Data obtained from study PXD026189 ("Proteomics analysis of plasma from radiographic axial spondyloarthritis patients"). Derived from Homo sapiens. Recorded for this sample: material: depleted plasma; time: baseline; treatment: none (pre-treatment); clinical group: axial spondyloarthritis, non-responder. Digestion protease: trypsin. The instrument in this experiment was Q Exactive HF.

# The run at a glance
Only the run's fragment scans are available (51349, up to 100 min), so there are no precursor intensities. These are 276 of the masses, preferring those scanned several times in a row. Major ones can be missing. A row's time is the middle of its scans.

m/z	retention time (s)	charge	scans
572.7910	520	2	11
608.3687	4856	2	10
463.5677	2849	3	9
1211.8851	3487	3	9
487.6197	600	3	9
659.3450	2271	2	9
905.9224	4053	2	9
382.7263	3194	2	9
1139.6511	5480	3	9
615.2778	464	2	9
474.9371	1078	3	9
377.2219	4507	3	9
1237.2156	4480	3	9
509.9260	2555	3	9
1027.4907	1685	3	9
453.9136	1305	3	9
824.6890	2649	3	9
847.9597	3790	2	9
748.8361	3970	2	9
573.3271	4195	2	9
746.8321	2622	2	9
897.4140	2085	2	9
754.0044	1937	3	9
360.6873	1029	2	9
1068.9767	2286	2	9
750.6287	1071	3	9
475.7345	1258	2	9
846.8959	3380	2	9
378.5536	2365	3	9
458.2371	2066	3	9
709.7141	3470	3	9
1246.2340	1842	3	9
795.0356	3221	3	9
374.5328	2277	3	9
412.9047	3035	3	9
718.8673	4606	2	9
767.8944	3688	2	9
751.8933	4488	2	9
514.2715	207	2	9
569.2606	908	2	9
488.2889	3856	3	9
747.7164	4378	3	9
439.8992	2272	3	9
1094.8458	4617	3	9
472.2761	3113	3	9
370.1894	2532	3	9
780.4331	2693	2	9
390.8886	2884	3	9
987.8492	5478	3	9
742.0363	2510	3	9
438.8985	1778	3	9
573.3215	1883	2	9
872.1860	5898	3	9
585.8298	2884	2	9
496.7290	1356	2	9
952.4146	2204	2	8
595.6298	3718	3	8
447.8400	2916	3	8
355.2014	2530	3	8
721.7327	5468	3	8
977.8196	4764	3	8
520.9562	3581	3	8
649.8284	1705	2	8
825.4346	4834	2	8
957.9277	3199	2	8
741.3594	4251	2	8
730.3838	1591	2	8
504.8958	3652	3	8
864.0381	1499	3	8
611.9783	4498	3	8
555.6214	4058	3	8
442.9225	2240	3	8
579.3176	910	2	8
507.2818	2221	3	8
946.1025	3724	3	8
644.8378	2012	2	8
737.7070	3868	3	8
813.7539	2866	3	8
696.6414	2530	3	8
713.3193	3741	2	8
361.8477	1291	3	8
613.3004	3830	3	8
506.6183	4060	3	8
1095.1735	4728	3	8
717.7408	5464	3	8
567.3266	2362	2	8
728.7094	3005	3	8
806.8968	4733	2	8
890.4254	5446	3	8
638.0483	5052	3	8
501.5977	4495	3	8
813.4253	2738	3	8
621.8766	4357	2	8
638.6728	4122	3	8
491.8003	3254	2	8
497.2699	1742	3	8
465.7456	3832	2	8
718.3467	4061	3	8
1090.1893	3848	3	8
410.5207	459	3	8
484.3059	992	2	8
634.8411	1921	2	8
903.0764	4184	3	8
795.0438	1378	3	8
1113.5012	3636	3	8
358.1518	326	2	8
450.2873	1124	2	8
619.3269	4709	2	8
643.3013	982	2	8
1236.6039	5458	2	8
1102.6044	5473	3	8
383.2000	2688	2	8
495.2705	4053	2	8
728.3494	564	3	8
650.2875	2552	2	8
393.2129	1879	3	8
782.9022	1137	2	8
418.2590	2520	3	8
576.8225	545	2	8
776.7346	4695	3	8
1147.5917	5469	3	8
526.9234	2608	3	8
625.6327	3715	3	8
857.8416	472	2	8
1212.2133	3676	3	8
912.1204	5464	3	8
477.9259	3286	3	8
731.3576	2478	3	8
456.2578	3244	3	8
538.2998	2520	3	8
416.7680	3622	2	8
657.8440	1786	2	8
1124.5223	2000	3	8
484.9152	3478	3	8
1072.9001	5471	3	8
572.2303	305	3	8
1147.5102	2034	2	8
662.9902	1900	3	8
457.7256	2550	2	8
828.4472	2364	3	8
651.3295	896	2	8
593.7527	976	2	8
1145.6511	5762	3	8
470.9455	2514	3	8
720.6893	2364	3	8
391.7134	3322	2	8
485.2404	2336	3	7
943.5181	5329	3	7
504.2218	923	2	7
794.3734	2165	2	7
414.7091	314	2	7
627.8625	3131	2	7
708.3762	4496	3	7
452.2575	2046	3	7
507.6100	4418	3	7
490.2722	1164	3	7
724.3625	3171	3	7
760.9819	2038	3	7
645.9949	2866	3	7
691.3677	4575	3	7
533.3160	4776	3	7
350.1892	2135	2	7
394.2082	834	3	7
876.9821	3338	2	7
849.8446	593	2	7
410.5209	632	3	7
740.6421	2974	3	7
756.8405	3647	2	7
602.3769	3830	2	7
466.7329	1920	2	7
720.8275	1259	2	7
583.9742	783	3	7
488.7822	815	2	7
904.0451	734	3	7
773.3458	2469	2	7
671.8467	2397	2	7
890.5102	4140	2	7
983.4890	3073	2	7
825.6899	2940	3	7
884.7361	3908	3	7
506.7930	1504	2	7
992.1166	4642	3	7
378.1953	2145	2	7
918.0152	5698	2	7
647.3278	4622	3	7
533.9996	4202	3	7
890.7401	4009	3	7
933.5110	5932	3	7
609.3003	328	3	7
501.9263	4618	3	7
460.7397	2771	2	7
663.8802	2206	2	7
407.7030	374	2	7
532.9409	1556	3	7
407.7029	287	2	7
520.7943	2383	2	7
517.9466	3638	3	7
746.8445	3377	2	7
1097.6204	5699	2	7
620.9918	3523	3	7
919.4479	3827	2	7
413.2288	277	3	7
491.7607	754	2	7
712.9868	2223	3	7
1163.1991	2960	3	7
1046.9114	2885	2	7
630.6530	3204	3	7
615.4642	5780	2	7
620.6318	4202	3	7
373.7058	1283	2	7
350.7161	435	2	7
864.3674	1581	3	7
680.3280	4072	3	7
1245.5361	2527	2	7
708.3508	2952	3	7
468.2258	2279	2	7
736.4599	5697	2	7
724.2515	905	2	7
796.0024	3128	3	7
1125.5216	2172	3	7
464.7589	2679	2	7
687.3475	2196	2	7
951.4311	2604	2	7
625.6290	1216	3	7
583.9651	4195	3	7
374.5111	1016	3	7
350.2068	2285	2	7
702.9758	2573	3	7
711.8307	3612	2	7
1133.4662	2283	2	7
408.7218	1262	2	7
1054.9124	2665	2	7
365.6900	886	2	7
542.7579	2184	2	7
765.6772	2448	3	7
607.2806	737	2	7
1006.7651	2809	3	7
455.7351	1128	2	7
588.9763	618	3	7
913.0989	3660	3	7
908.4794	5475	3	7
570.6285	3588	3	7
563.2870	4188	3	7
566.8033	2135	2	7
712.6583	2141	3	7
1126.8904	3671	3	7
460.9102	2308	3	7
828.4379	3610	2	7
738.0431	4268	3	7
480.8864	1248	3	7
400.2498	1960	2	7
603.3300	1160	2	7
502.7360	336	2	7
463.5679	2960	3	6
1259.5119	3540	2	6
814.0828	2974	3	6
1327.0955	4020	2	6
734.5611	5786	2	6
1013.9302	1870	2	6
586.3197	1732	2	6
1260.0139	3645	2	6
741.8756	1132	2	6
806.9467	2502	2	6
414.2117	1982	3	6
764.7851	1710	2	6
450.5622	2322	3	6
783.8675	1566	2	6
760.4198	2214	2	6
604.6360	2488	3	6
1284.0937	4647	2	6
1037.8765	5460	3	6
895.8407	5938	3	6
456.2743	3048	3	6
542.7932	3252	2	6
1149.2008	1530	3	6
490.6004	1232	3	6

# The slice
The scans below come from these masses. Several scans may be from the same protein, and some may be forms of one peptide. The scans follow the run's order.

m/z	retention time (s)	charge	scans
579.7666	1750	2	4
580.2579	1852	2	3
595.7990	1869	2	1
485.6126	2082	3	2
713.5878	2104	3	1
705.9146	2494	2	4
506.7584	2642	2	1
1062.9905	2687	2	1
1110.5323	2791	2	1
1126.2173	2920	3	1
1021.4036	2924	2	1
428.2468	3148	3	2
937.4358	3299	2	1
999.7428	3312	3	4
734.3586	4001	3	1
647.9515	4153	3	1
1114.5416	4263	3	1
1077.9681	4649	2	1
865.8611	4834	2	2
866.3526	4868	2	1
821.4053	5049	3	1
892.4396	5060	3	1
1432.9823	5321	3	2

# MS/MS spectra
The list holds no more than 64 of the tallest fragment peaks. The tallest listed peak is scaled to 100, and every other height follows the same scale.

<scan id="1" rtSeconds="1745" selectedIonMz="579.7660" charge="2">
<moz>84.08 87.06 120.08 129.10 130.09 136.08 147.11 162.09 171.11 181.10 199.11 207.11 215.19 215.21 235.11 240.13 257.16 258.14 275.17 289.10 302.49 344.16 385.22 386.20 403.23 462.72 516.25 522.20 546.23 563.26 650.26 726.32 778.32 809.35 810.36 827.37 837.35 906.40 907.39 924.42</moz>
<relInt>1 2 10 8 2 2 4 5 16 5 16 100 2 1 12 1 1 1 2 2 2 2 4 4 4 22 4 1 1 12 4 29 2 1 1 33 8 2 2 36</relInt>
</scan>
Annotated peaks: 147.11 -> y1; 275.17 -> y2; 403.23 -> y3; 563.26 -> y4; 726.32 -> y5; 827.37 -> y6; 924.42 -> y7; 462.72 -> y7^2; 235.11 -> b2; 129.10 -> y1-H2O; 130.09 -> y1-NH3; 257.16 -> y2-H2O; 258.14 -> y2-NH3; 385.22 -> y3-H2O; 386.20 -> y3-NH3; 546.23 -> y4-NH3; 809.35 -> y6-H2O; 907.39 -> y7-NH3; 207.11 -> a2; 171.11 -> int(PT-CO); 181.10 -> int(PT-H2O); 199.11 -> int(PT); 289.10 -> int(C(cam)Q); 522.20 -> int(PTYC(cam)); 650.26 -> int(PTYC(cam)Q); 778.32 -> int(PTYC(cam)QQ); 84.08 -> imm. K-NH3; 120.08 -> imm. F; 136.08 -> imm. Y
Rank 1: SFPTYC(cam)QQK [0.99]

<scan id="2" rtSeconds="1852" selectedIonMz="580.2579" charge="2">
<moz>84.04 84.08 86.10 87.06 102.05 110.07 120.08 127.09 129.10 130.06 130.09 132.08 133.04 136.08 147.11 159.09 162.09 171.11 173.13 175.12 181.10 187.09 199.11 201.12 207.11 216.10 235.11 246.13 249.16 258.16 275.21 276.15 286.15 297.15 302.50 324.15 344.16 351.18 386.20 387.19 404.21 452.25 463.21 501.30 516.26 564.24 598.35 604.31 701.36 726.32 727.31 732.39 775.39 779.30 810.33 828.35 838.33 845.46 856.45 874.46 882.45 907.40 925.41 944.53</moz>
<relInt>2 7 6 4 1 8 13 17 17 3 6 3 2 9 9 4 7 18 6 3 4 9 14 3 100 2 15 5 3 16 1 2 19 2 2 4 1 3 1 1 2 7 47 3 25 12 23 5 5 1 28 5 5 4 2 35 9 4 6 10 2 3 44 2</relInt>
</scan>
Relative to scan 1, this peptide measures about 0.98 Da heavier. Shared peaks include that scan's b2 and y1. Moved by the same mass: that scan's y2 to 276.15, y3 to 404.21, y4 to 564.24, y5 to 727.31, y6 to 828.35.
Annotated peaks: 147.11 -> y1; 276.15 -> y2; 404.21 -> y3; 564.24 -> y4; 727.31 -> y5; 828.35 -> y6; 925.41 -> y7; 463.21 -> y7^2; 235.11 -> b2; 129.10 -> y1-H2O; 130.09 -> y1-NH3; 386.20 -> y3-H2O; 387.19 -> y3-NH3; 907.40 -> y7-H2O; 207.11 -> a2; 171.11 -> int(PT-CO); 181.10 -> int(PT-H2O); 199.11 -> int(PT); 84.04 -> imm. Q-NH3; 84.08 -> imm. K-NH3; 120.08 -> imm. F; 133.04 -> imm. C(cam); 136.08 -> imm. Y
Rank 1: SFPTYC(cam)QQ(deam)K [0.98]

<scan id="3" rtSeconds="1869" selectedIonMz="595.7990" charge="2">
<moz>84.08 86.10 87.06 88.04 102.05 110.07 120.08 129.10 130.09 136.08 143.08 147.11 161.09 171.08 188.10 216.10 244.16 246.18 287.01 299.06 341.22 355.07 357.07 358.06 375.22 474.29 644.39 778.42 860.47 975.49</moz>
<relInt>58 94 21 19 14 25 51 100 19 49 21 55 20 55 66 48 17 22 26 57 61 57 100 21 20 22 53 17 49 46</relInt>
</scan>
Annotated peaks: 147.11 -> y1; 246.18 -> y2; 375.22 -> y3; 474.29 -> y4; 644.39 -> y6; 860.47 -> y8; 975.49 -> y9; 216.10 -> b2; 129.10 -> y1-H2O; 130.09 -> y1-NH3; 87.06 -> a1; 188.10 -> a2; 84.08 -> imm. K-NH3; 86.10 -> imm. L/I; 88.04 -> imm. D; 102.05 -> imm. E
Rank 1: NTDSEGIVEVK [0.99]

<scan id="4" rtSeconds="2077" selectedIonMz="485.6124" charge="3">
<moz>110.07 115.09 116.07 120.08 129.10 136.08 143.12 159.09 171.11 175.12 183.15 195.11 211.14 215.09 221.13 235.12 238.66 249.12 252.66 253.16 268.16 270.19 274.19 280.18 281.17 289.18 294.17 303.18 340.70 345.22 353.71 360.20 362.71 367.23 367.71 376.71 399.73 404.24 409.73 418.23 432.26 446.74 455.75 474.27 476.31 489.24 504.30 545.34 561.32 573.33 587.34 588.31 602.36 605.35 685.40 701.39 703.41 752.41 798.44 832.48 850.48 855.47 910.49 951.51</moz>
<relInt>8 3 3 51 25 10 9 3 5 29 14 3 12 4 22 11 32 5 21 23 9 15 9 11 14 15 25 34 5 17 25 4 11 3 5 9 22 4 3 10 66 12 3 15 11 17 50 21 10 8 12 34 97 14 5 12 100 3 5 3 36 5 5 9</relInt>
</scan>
Annotated peaks: 175.12 -> y1; 345.22 -> y3; 432.26 -> y4; 545.34 -> y5; 602.36 -> y6; 703.41 -> y7; 850.48 -> y8; 270.19 -> b2; 504.30 -> b4; 252.66 -> b4^2; 605.35 -> b5; 303.18 -> b5^2; 752.41 -> b6; 376.71 -> b6^2; 910.49 -> b8; 455.75 -> b8^2; 685.40 -> y7-H2O; 253.16 -> b2-NH3; 587.34 -> b5-H2O; 294.17 -> b5-H2O^2; 367.71 -> b6-H2O^2; 418.23 -> b7-H2O^2; 446.74 -> b8-H2O^2; 476.31 -> a4; 143.12 -> int(GL-CO); 171.11 -> int(GL); 221.13 -> int(TF-CO); 235.12 -> int(PH); 249.12 -> int(TF); 110.07 -> imm. H; 120.08 -> imm. F
Rank 1: IRPHTFTGLSGLR [0.99]

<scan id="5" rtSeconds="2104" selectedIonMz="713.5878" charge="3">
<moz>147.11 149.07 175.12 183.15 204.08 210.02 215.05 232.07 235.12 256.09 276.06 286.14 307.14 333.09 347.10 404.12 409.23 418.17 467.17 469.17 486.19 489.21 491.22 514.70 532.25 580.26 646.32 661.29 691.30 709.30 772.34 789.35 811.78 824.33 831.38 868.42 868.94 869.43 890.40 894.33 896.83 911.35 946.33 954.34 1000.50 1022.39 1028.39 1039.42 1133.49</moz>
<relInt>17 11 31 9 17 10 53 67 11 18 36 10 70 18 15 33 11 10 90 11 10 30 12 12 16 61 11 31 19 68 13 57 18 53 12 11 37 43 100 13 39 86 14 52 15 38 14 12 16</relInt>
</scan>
Annotated peaks: 147.11 -> y1; 307.14 -> y2; 467.17 -> y3; 580.26 -> y4; 709.30 -> y5; 824.33 -> y6; 911.35 -> y7; 1039.42 -> y8; 811.78 -> y13^2; 896.83 -> y15^2; 954.34 -> y16^2; 232.07 -> b2; 347.10 -> b3; 404.12 -> b4; 894.33 -> y7-NH3; 1022.39 -> y8-NH3; 204.08 -> a2; 276.06 -> int(C(cam)D); 286.14 -> int(DGI); 333.09 -> int(C(cam)DG)
Rank 1: AC(cam)DGINDC(cam)GDQSDELC(cam)C(cam)K plus a sodium ion in place of a proton (+21.982 Da), site not determined [0.90]

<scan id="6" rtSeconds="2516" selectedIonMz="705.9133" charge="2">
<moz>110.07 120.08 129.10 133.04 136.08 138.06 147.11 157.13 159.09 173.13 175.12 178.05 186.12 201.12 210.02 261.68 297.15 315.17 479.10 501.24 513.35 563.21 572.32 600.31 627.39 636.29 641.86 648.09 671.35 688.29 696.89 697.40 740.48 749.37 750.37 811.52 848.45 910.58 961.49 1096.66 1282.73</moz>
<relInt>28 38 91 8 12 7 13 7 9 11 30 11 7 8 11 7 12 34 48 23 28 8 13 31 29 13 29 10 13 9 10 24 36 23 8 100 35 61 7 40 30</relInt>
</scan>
Annotated peaks: 147.11 -> y1; 513.35 -> y4; 627.39 -> y5; 740.48 -> y6; 811.52 -> y7; 910.58 -> y8; 1096.66 -> y9; 1282.73 -> y11; 641.86 -> y11^2; 186.12 -> b2; 315.17 -> b3; 501.24 -> b4; 600.31 -> b5; 671.35 -> b6; 129.10 -> y1-H2O; 297.15 -> b3-H2O; 572.32 -> a5; 697.40 -> precursor-NH3^2; 159.09 -> imm. W
Rank 1: KGEWVALNPLRK [0.99]

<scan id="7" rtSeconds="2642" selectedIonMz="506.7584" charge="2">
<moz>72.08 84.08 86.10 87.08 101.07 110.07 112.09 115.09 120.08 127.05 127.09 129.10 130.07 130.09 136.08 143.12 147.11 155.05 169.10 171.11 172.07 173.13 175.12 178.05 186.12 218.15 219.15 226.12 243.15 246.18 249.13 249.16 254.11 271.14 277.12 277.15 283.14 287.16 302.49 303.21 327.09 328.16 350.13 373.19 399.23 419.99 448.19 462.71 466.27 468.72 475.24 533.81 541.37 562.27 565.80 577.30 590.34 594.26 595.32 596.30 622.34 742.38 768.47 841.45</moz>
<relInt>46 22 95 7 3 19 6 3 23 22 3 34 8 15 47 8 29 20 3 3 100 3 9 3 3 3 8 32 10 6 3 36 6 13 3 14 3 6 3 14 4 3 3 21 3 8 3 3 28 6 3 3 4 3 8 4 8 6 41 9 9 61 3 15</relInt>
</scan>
Annotated peaks: 147.11 -> y1; 246.18 -> y2; 303.21 -> y3; 466.27 -> y4; 742.38 -> y6; 841.45 -> y7; 172.07 -> b2; 271.14 -> b3; 129.10 -> y1-H2O; 130.09 -> y1-NH3; 577.30 -> y5-H2O; 155.05 -> b2-NH3; 254.11 -> b3-NH3; 243.15 -> a3; 277.12 -> int(FE); 350.13 -> int(EYG); 72.08 -> imm. V; 84.08 -> imm. K-NH3; 120.08 -> imm. F; 136.08 -> imm. Y
Rank 1: GNVFEYGVK [0.99]

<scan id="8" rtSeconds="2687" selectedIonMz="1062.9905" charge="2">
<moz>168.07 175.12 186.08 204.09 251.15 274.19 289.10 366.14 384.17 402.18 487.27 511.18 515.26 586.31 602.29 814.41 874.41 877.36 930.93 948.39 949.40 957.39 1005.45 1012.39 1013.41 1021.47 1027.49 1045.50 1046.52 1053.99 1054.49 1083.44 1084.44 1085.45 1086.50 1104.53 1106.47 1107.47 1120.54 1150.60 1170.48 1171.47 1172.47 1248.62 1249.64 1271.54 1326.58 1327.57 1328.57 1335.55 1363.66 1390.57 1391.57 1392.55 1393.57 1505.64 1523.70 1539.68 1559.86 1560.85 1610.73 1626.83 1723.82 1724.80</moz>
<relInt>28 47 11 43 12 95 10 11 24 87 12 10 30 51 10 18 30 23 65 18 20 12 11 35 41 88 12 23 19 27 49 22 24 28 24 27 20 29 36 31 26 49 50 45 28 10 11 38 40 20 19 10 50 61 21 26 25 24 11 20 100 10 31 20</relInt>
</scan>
Annotated peaks: 175.12 -> y1; 586.31 -> y4; 874.41 -> y6; 1021.47 -> y7; 1120.54 -> y8; 1248.62 -> y9; 1363.66 -> y10; 1523.70 -> y11; 1610.73 -> y12; 1723.82 -> y13; 930.93 -> y14^2; 402.18 -> b3; 515.26 -> b4; 602.29 -> b5; 877.36 -> b7; 1005.45 -> b8; 1104.53 -> b9; 1539.68 -> b12; 384.17 -> b3-H2O; 1086.50 -> b9-H2O; 487.27 -> a4; 1053.99 -> precursor-H2O^2; 1054.49 -> precursor-NH3^2; 251.15 -> int(HL); 289.10 -> int(C(cam)Q)
Rank 1: YTHLSC(cam)DKVFC(cam)QPWQR [0.99]

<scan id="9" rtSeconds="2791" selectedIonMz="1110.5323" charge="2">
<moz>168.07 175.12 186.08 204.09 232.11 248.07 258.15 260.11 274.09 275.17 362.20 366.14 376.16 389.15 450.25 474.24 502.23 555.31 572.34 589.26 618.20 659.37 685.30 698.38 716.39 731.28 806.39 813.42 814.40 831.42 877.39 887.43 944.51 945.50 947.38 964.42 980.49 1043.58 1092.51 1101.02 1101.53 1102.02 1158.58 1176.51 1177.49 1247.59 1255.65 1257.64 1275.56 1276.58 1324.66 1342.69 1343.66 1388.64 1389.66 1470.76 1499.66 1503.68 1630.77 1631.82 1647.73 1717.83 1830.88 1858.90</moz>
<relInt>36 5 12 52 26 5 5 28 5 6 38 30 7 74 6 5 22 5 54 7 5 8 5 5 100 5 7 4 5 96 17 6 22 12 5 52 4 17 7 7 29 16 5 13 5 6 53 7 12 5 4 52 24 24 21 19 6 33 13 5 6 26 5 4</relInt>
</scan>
Annotated peaks: 275.17 -> y2; 362.20 -> y3; 572.34 -> y5; 659.37 -> y6; 716.39 -> y7; 831.42 -> y8; 944.51 -> y9; 1043.58 -> y10; 1158.58 -> y11; 1255.65 -> y12; 1342.69 -> y13; 1470.76 -> y14; 1717.83 -> y16; 980.49 -> y18^2; 260.11 -> b2; 389.15 -> b3; 502.23 -> b4; 589.26 -> b5; 877.39 -> b7; 964.42 -> b8; 1176.51 -> b10; 1275.56 -> b11; 1388.64 -> b12; 1503.68 -> b13; 1647.73 -> b15; 258.15 -> y2-NH3; 555.31 -> y5-NH3; 698.38 -> y7-H2O; 813.42 -> y8-H2O; 814.40 -> y8-NH3; 1324.66 -> y13-H2O; 731.28 -> b6-H2O; 947.38 -> b8-NH3; 232.11 -> a2; 474.24 -> a4; 1101.02 -> precursor-H2O^2; 1101.53 -> precursor-NH3^2; 248.07 -> int(SC(cam)); 376.16 -> int(SC(cam)K)
Rank 1: C(cam)VEISC(cam)KSPDVIN(deam)GSPISQK at M+1 [0.90]

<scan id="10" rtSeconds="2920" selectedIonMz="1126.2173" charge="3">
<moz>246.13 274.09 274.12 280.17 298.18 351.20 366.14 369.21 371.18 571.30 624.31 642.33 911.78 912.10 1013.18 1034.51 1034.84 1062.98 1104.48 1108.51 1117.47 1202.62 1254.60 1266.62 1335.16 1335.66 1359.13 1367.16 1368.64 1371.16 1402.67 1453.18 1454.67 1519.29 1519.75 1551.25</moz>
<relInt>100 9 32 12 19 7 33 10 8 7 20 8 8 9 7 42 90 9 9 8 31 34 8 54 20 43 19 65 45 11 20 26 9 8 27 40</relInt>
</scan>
Annotated peaks: 1367.16 -> y24^2; 1402.67 -> y25^2; 1453.18 -> y26^2; 1034.51 -> y28^3; 274.12 -> b2; 371.18 -> b3; 571.30 -> b5; 642.33 -> b6; 1551.25 -> b28^2; 1335.16 -> y24-CH4SO^2; 624.31 -> b6-H2O; 246.13 -> a2; 280.17 -> int(PVT-H2O); 298.18 -> int(PVT); 369.21 -> int(PVTA); 1034.84 -> y28^3 iso1; 1335.66 -> y24-CH4SO^2 iso1
Rank 1: C(cam)LPVTAPENGKIVSSAM(ox)EPDREYHFGQAVR at M+2 [0.55]

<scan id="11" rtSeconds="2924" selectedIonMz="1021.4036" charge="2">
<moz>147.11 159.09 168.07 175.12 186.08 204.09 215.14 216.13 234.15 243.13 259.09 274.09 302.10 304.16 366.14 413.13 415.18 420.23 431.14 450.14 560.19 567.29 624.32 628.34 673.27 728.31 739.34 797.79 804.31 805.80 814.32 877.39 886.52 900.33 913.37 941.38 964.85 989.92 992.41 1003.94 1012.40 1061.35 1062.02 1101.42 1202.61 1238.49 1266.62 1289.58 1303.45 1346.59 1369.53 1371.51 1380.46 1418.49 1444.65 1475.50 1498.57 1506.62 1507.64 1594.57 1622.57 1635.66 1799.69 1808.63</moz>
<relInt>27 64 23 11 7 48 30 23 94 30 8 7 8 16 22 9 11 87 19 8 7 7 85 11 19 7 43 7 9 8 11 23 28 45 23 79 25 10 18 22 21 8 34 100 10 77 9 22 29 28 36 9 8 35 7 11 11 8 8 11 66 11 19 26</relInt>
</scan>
Annotated peaks: 147.11 -> y1; 234.15 -> y2; 420.23 -> y3; 567.29 -> y4; 624.32 -> y5; 739.34 -> y6; 1238.49 -> y10; 1369.53 -> y11; 1498.57 -> y12; 814.32 -> y13^2; 1799.69 -> y15; 900.33 -> y15^2; 964.85 -> y16^2; 243.13 -> b2; 415.18 -> b4; 673.27 -> b6; 804.31 -> b7; 941.38 -> b8; 1101.42 -> b9; 1303.45 -> b11; 1418.49 -> b12; 1475.50 -> b13; 1622.57 -> b14; 1808.63 -> b15; 216.13 -> y2-H2O; 805.80 -> y13-NH3^2; 215.14 -> a2; 913.37 -> a8; 1594.57 -> a14; 1012.40 -> precursor-H2O^2; 259.09 -> int(EE); 302.10 -> int(EGD); 431.14 -> int(EGDE); 159.09 -> imm. W
Rank 1: IEGDEEMHC(cam)SDDGFWSK [0.99]

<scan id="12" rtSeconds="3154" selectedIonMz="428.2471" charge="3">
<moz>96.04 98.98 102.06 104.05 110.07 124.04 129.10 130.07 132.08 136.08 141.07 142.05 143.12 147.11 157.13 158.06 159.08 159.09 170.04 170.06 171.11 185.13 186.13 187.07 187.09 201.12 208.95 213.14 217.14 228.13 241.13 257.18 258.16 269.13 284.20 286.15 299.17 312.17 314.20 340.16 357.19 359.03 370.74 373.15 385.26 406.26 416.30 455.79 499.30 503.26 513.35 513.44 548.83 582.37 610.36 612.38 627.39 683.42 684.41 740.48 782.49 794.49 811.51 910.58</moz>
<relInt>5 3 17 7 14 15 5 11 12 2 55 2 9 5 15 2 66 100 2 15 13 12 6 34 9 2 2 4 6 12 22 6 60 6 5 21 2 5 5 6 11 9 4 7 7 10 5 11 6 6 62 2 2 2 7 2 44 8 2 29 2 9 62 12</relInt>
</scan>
Compared with scan 6, this peptide measures about 128.09 Da lighter. Recurring here: that scan's y1, y4, y5, y6, y7 and y8. Moved by the same mass: scan 6's b3 to 187.07 (b2 here), b4 to 373.15 (b3 here).
Annotated peaks: 147.11 -> y1; 416.30 -> y3; 513.35 -> y4; 257.18 -> y4^2; 627.39 -> y5; 314.20 -> y5^2; 740.48 -> y6; 370.74 -> y6^2; 811.51 -> y7; 406.26 -> y7^2; 910.58 -> y8; 455.79 -> y8^2; 548.83 -> y9^2; 187.07 -> b2; 373.15 -> b3; 129.10 -> y1-H2O; 610.36 -> y5-NH3; 794.49 -> y7-NH3; 159.08 -> a2; 143.12 -> int(VA-CO); 157.13 -> int(AL-CO); 171.11 -> int(VA); 185.13 -> int(AL); 228.13 -> int(LN); 258.16 -> int(WV-CO); 284.20 -> int(VAL); 286.15 -> int(WV); 299.17 -> int(ALN); 357.19 -> int(WVA); 102.06 -> imm. E; 159.09 -> imm. W
Rank 1: GEWVALNPLRK [0.99]

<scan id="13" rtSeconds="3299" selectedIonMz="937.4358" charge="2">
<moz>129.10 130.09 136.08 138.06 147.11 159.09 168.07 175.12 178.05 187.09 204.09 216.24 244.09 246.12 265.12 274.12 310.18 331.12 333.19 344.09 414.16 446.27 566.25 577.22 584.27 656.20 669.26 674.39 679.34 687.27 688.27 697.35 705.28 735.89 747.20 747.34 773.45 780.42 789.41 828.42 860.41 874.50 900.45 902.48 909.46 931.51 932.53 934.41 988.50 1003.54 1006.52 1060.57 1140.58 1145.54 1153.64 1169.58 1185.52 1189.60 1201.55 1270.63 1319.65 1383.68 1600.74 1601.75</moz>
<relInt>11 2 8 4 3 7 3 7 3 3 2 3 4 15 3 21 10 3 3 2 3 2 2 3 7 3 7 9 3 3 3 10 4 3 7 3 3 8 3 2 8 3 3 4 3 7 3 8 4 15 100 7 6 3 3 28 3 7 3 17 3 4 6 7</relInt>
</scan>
Annotated peaks: 147.11 -> y1; 310.18 -> y2; 780.42 -> y7; 909.46 -> y8; 1006.52 -> y9; 1169.58 -> y10; 1270.63 -> y11; 1600.74 -> y14; 274.12 -> b2; 705.28 -> b6; 129.10 -> y1-H2O; 130.09 -> y1-NH3; 988.50 -> y9-H2O; 687.27 -> b6-H2O; 688.27 -> b6-NH3; 246.12 -> a2; 265.12 -> int(TY); 331.12 -> int(SDQ); 584.27 -> int(PEGTQA); 136.08 -> imm. Y; 159.09 -> imm. W; 1601.75 -> y14 iso1
Rank 1: SWSDQTYPEGTQAIYK [0.99]

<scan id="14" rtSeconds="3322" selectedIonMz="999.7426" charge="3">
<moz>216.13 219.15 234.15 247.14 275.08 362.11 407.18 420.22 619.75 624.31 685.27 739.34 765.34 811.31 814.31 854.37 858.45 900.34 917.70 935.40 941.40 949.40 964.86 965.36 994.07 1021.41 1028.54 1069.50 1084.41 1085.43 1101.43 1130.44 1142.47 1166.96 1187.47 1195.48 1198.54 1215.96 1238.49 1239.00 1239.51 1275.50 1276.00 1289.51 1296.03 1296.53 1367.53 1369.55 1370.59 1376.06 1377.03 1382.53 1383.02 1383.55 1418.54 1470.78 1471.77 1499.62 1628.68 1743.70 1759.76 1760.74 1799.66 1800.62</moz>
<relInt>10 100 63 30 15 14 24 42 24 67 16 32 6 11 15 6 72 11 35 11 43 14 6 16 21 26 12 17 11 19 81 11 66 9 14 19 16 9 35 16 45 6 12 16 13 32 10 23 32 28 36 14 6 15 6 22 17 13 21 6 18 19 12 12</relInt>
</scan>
Against scan 11, this peptide measures about 955.41 Da heavier. Recurring here: that scan's y5, y6, y10, y11, y13^2, y15, y15^2 and y16^2. Shifted by that mass: that scan's b2 to 1198.54 (b10 here), b4 to 1370.59 (b12 here), b6 to 1628.68 (b14 here), b7 to 1759.76 (b15 here).
Annotated peaks: 234.15 -> y2; 420.22 -> y3; 624.31 -> y5; 739.34 -> y6; 854.37 -> y7; 941.40 -> y8; 1101.43 -> y9; 1238.49 -> y10; 619.75 -> y10^2; 1369.55 -> y11; 685.27 -> y11^2; 814.31 -> y13^2; 1799.66 -> y15; 900.34 -> y15^2; 964.86 -> y16^2; 1021.41 -> y17^2; 1085.43 -> y18^2; 1166.96 -> y19^2; 1195.48 -> y20^2; 1239.00 -> y21^2; 1296.03 -> y22^2; 1376.06 -> y23^2; 917.70 -> y23^3; 247.14 -> b2; 407.18 -> b3; 1069.50 -> b9; 1198.54 -> b10; 1370.59 -> b12; 1499.62 -> b13; 1628.68 -> b14; 1759.76 -> b15; 1187.47 -> b20^2; 1215.96 -> b21^2; 1289.51 -> b22^2; 1382.53 -> b23^2; 216.13 -> y2-H2O; 1084.41 -> y9-NH3; 1367.53 -> y23-NH3^2; 811.31 -> b7-NH3; 219.15 -> a2; 994.07 -> precursor-NH3^3; 275.08 -> int(C(cam)N); 362.11 -> int(C(cam)NS); 1239.51 -> y21^2 iso1; 1296.53 -> y22^2 iso1
Rank 1: FVC(cam)NSGYKIEGDEEMHC(cam)SDDGFWSK [0.99]

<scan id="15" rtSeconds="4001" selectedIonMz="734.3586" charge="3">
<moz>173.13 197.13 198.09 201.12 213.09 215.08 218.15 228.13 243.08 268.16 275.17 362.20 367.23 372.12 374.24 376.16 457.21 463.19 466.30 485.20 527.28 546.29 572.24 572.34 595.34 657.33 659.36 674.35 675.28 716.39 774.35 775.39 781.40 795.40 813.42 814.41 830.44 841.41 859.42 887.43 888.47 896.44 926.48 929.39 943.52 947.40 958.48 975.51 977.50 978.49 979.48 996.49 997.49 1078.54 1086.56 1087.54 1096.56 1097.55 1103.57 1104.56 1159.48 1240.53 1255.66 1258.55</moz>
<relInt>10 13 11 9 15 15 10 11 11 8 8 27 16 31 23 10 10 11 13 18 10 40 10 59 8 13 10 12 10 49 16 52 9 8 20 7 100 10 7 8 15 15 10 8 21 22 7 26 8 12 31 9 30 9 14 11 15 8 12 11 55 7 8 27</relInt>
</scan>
Annotated peaks: 275.17 -> y2; 362.20 -> y3; 572.34 -> y5; 659.36 -> y6; 716.39 -> y7; 830.44 -> y8; 943.52 -> y9; 243.08 -> b2; 372.12 -> b3; 485.20 -> b4; 572.24 -> b5; 947.40 -> b8; 1159.48 -> b10; 1258.55 -> b11; 813.42 -> y8-NH3; 926.48 -> y9-NH3; 929.39 -> b8-H2O; 1240.53 -> b11-H2O; 215.08 -> a2; 457.21 -> a4; 173.13 -> int(IS-CO); 201.12 -> int(IS); 213.09 -> int(PD); 228.13 -> int(IN); 376.16 -> int(SC(cam)K); 463.19 -> int(SC(cam)KS)
Rank 1: C(pyrocam)VEISC(cam)KSPDVINGSPISQK [0.75]

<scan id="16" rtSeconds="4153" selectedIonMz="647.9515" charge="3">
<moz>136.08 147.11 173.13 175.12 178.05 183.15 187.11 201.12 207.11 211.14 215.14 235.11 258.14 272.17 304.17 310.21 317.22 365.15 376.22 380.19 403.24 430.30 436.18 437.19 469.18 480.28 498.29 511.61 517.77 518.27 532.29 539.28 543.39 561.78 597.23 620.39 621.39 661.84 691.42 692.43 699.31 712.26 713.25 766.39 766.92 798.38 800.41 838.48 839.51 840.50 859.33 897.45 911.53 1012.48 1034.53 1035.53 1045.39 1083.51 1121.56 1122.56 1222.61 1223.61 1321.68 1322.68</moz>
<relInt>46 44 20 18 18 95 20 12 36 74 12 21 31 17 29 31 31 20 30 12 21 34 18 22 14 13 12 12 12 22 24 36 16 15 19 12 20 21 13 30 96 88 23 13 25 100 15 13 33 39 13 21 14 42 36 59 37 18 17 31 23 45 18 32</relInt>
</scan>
Annotated peaks: 147.11 -> y1; 376.22 -> y3; 539.28 -> y4; 699.31 -> y5; 798.38 -> y6; 897.45 -> y7; 1012.48 -> y8; 1083.51 -> y9; 469.18 -> b4; 597.23 -> b5; 712.26 -> b6; 859.33 -> b7; 1045.39 -> b9; 258.14 -> y2-NH3; 136.08 -> imm. Y
Rank 1: TM(ox)GYQDFADVVC(cam)YTQK [0.99]

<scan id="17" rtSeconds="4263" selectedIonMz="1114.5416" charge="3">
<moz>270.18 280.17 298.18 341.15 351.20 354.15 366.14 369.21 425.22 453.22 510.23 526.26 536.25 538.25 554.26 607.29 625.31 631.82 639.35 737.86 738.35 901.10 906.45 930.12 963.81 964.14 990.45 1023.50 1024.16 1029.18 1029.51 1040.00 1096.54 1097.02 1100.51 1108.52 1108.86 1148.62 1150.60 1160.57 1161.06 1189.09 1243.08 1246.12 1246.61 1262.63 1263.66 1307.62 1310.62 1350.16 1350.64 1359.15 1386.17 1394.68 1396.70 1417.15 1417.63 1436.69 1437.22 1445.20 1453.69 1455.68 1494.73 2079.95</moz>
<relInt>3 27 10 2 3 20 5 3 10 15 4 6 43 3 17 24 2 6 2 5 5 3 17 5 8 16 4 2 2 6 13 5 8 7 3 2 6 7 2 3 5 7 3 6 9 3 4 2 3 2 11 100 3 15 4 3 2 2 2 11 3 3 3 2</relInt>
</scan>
Annotated peaks: 1262.63 -> y10; 631.82 -> y10^2; 737.86 -> y12^2; 990.45 -> y17^2; 1040.00 -> y18^2; 1096.54 -> y19^2; 1160.57 -> y20^2; 1189.09 -> y21^2; 1246.12 -> y22^2; 1310.62 -> y23^2; 1359.15 -> y24^2; 1394.68 -> y25^2; 1445.20 -> y26^2; 1494.73 -> y27^2; 1029.18 -> y28^3; 354.15 -> b3; 453.22 -> b4; 554.26 -> b5; 625.31 -> b6; 1263.66 -> b12; 2079.95 -> b20; 1350.16 -> y24-H2O^2; 1350.64 -> y24-NH3^2; 1386.17 -> y25-NH3^2; 1436.69 -> y26-NH3^2; 536.25 -> b5-H2O; 607.29 -> b6-H2O; 1246.61 -> b12-NH3; 425.22 -> a4; 1108.52 -> precursor-H2O^3; 1108.86 -> precursor-NH3^3; 280.17 -> int(PVT-H2O); 298.18 -> int(PVT); 341.15 -> int(PEN); 369.21 -> int(PVTA); 526.26 -> int(PENGK); 639.35 -> int(PENGKI); 1029.51 -> y28^3 iso1
Rank 1: C(pyrocam)LPVTAPENGKIVSSAMEPDREYHFGQAVR [0.40]

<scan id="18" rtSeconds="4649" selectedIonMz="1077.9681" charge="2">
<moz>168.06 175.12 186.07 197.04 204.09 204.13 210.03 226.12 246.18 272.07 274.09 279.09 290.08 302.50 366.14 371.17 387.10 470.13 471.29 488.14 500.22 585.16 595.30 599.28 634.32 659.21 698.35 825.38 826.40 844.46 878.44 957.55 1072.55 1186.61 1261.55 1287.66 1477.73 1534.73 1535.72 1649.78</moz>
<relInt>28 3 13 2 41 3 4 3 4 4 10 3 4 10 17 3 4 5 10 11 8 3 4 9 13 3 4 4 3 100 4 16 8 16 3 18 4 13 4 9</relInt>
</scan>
Annotated peaks: 246.18 -> y2; 634.32 -> y5; 844.46 -> y7; 957.55 -> y8; 1186.61 -> y10; 1287.66 -> y11; 1477.73 -> y12; 1534.73 -> y13; 1649.78 -> y14; 290.08 -> b2; 272.07 -> b2-H2O; 387.10 -> b3-H2O; 488.14 -> b4-H2O; 371.17 -> int(PIC(cam)); 500.22 -> int(PIC(cam)E); 599.28 -> int(PIC(cam)EV); 698.35 -> int(PIC(cam)EVV)
Rank 1: EC(cam)DTDGW(kyn)TNDIPIC(cam)EVVK [0.90]

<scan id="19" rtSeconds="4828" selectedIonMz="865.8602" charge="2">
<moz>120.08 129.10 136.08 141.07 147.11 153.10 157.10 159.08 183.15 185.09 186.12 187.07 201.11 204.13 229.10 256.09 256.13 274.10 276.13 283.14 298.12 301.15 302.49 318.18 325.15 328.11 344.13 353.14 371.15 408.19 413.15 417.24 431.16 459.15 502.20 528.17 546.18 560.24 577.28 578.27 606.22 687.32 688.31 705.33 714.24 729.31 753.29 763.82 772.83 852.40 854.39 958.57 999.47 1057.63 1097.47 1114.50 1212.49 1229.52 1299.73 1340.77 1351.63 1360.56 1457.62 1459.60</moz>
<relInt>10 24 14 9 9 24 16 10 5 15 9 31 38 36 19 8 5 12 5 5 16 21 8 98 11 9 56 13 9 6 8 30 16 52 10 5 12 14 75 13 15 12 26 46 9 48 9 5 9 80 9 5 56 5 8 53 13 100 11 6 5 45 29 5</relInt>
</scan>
Annotated peaks: 147.11 -> y1; 204.13 -> y2; 318.18 -> y3; 417.24 -> y4; 577.28 -> y5; 705.33 -> y6; 852.40 -> y7; 999.47 -> y8; 1114.50 -> y9; 1229.52 -> y10; 1360.56 -> y11; 1457.62 -> y12; 729.31 -> y12^2; 772.83 -> y13^2; 187.07 -> b2; 274.10 -> b3; 371.15 -> b4; 502.20 -> b5; 129.10 -> y1-H2O; 186.12 -> y2-H2O; 301.15 -> y3-NH3; 688.31 -> y6-NH3; 1097.47 -> y9-NH3; 1212.49 -> y10-NH3; 763.82 -> y13-H2O^2; 256.09 -> b3-H2O; 353.14 -> b4-H2O; 714.24 -> b7-H2O; 159.08 -> a2; 157.10 -> int(SP-CO); 185.09 -> int(SP); 201.11 -> int(PM-CO); 229.10 -> int(PM); 276.13 -> int(FQ); 344.13 -> int(PMD); 431.16 -> int(DSPM); 459.15 -> int(PMDD); 606.22 -> int(PMDDF); 753.29 -> int(PMDDFF); 120.08 -> imm. F
Rank 1: ADSPMDDFFQC(cam)VNGK [0.99]

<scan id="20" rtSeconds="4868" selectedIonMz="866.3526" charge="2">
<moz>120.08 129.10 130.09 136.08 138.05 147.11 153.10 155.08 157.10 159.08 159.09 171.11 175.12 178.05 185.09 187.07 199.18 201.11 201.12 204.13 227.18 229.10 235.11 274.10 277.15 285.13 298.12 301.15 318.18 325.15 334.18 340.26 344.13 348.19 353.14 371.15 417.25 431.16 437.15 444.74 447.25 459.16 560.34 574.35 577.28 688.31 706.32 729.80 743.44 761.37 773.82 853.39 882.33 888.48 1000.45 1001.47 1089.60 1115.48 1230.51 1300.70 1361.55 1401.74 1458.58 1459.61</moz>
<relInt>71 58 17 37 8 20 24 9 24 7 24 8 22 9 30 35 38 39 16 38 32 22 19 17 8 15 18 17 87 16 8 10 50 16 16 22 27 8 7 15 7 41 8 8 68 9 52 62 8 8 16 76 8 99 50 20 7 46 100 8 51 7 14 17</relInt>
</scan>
Relative to scan 19, the neutral mass is about 0.98 Da heavier. The peaks in common include scan 19's b2, b3, b4, y1, y2, y3, y4 and y5. Moved by the same mass: scan 19's y6 to 706.32, y7 to 853.39, y8 to 1000.45, y9 to 1115.48, y10 to 1230.51.
Annotated peaks: 147.11 -> y1; 204.13 -> y2; 318.18 -> y3; 417.25 -> y4; 577.28 -> y5; 706.32 -> y6; 853.39 -> y7; 1000.45 -> y8; 1115.48 -> y9; 1230.51 -> y10; 1361.55 -> y11; 1458.58 -> y12; 729.80 -> y12^2; 187.07 -> b2; 274.10 -> b3; 371.15 -> b4; 129.10 -> y1-H2O; 130.09 -> y1-NH3; 301.15 -> y3-NH3; 353.14 -> b4-H2O; 159.08 -> a2; 157.10 -> int(SP-CO); 185.09 -> int(SP); 201.11 -> int(PM-CO); 229.10 -> int(PM); 344.13 -> int(PMD); 431.16 -> int(DSPM); 437.15 -> int(FQ(deam)C(cam)); 459.16 -> int(PMDD); 120.08 -> imm. F
Rank 1: ADSPMDDFFQ(deam)C(cam)VNGK [0.99]

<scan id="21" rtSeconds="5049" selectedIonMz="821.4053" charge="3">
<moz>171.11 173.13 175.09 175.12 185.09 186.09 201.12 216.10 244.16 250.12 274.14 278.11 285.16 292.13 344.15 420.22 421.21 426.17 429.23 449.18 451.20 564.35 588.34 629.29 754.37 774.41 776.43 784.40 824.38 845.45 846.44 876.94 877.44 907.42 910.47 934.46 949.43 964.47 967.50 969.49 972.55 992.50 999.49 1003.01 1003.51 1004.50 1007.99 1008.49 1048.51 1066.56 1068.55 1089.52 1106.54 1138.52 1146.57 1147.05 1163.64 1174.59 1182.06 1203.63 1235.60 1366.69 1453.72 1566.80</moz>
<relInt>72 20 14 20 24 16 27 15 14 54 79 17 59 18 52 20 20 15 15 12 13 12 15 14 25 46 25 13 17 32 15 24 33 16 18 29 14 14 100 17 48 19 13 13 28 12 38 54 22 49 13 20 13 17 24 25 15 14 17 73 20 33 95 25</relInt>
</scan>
Annotated peaks: 754.37 -> y6; 910.47 -> y7; 967.50 -> y8; 1066.56 -> y9; 1203.63 -> y10; 1366.69 -> y11; 1453.72 -> y12; 1566.80 -> y13; 876.94 -> y14^2; 934.46 -> y15^2; 1007.99 -> y16^2; 1089.52 -> y17^2; 1182.06 -> y19^2; 171.11 -> b2; 285.16 -> b3; 292.13 -> y2-H2O; 999.49 -> y16-NH3^2; 173.13 -> int(IS-CO); 186.09 -> int(AN); 201.12 -> int(IS); 216.10 -> int(SQ); 250.12 -> int(NY-CO); 278.11 -> int(NY); 426.17 -> int(YFD); 449.18 -> int(FDW); 877.44 -> y14^2 iso1; 1008.49 -> y16^2 iso1
Rank 1: VANYFDWISYHVGRPFISQY [0.99]

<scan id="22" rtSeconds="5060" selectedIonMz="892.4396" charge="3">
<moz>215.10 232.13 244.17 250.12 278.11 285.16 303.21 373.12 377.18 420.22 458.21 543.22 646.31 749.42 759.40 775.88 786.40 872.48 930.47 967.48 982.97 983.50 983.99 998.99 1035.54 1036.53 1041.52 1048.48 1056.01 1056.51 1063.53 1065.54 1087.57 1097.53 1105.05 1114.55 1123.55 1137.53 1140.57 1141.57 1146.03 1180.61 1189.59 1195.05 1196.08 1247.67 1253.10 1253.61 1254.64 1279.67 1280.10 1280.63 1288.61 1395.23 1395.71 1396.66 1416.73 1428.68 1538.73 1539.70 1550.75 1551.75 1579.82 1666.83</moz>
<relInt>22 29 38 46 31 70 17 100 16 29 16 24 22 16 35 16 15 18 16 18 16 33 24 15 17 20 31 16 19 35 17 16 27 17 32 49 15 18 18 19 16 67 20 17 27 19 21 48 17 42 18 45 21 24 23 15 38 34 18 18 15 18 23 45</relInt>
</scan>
Relative to scan 21, this peptide measures about 213.10 Da heavier. The peaks in common include that scan's b3. Shifted by that mass: scan 21's y6 to 967.48 (y8 here), y8 to 1180.61 (y10 here), y9 to 1279.67 (y11 here), y10 to 1416.73 (y12 here), y12 to 1666.83 (y14 here).
Annotated peaks: 232.13 -> y2; 967.48 -> y8; 1180.61 -> y10; 1279.67 -> y11; 1416.73 -> y12; 1666.83 -> y14; 983.50 -> y16^2; 1114.55 -> y18^2; 1196.08 -> y19^2; 1253.10 -> y20^2; 1288.61 -> y21^2; 285.16 -> b3; 215.10 -> y2-NH3; 377.18 -> y3-H2O; 1280.10 -> y21-NH3^2; 1253.61 -> y20^2 iso1
Rank 1: VANYFDWISYHVGRPFISQYNV [0.99]

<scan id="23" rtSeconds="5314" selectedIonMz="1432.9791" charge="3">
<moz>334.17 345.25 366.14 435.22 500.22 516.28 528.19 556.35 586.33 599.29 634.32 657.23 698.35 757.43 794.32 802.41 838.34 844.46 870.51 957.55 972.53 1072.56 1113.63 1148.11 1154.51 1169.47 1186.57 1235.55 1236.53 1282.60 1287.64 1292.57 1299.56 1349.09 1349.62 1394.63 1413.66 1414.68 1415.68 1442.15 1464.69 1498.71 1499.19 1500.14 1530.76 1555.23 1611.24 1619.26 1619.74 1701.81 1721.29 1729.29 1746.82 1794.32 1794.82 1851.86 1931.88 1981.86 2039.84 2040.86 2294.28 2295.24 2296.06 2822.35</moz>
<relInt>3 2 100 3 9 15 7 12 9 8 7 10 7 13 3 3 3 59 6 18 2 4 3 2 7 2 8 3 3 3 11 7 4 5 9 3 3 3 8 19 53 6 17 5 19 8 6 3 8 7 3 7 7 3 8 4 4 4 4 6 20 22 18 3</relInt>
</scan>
Annotated peaks: 345.25 -> y3; 634.32 -> y5; 844.46 -> y7; 957.55 -> y8; 1072.56 -> y9; 1287.64 -> y11; 1530.76 -> y13; 1746.82 -> y15; 1235.55 -> y20^2; 1292.57 -> y21^2; 1349.09 -> y22^2; 1442.15 -> y24^2; 1498.71 -> y25^2; 1555.23 -> y26^2; 1619.74 -> y27^2; 1794.32 -> y30^2; 1981.86 -> y33^2; 334.17 -> b3; 435.22 -> b4; 838.34 -> b7; 1413.66 -> b12; 1611.24 -> y27-NH3^2; 1721.29 -> y29-NH3^2; 1169.47 -> b10-H2O; 500.22 -> int(PIC(cam)E); 599.29 -> int(PIC(cam)EV); 698.35 -> int(PIC(cam)EVV); 1794.82 -> y30^2 iso1
Rank 1: AVYTC(cam)NEGYQ(deam)LLGEINYREC(cam)DTDGWTNDIPIC(cam)EVVK at M+1 [0.75]; or AVYTC(cam)N(deam)EGYQLLGEINYREC(cam)DTDGWTNDIPIC(cam)EVVK at M+1 [0.10]

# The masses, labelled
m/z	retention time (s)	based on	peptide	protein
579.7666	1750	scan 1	SFPTYC(cam)QQK	CFI
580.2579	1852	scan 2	SFPTYC(cam)QQ(deam)K	CFI
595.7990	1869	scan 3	NTDSEGIVEVK	CFI
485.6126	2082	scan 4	IRPHTFTGLSGLR	IGFALS
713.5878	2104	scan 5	AC(cam)DGINDC(cam)GDQSDELC(cam)C(cam)K, carrying a sodium ion in place of a proton (+21.982 Da) at an undetermined site	CFI
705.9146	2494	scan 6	KGEWVALNPLRK	CFH
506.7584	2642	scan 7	GNVFEYGVK	CFH
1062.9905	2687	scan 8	YTHLSC(cam)DKVFC(cam)QPWQR	CFI
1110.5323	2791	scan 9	C(cam)VEISC(cam)KSPDVIN(deam)GSPISQK at M+1	CFH
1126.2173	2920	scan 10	C(cam)LPVTAPENGKIVSSAM(ox)EPDREYHFGQAVR at M+2 (uncertain)	CFH, if the peptide is right
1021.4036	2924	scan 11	IEGDEEMHC(cam)SDDGFWSK	CFH
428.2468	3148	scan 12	GEWVALNPLRK	CFH
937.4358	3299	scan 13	SWSDQTYPEGTQAIYK	CFH
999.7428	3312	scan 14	FVC(cam)NSGYKIEGDEEMHC(cam)SDDGFWSK	CFH
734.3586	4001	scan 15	C(pyrocam)VEISC(cam)KSPDVINGSPISQK (uncertain)	CFH, if the peptide is right
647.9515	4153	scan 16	TM(ox)GYQDFADVVC(cam)YTQK	CFI
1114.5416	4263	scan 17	C(pyrocam)LPVTAPENGKIVSSAMEPDREYHFGQAVR (only a guess)	CFH, if the peptide is right
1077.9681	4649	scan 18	EC(cam)DTDGW(kyn)TNDIPIC(cam)EVVK	CFH
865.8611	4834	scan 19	ADSPMDDFFQC(cam)VNGK	CFI
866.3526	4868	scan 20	ADSPMDDFFQ(deam)C(cam)VNGK	CFI
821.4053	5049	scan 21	VANYFDWISYHVGRPFISQY	CFI
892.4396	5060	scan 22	VANYFDWISYHVGRPFISQYNV	CFI
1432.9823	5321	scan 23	AVYTC(cam)NEGYQ(deam)LLGEINYREC(cam)DTDGWTNDIPIC(cam)EVVK at M+1 (uncertain)	CFH

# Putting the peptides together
- Scans 1, 2, 3, 5, 8, 16, 19, 20, 21 and 22: 8 peptides of Complement factor I (CFI, P05156). These scans cover residues 38-53, 81-89, 120-130, 203-233, 240-257 and 562-583 of its 583 residues.
- Scans 6, 7, 9, 11, 12, 13, 14, 18 and 23: 9 peptides of Complement factor H (CFH, P08603). These scans cover residues 36-51, 68-79, 101-145, 176-200 and 205-224 of its 1231 residues. Scans 10, 15 and 17 may belong here too.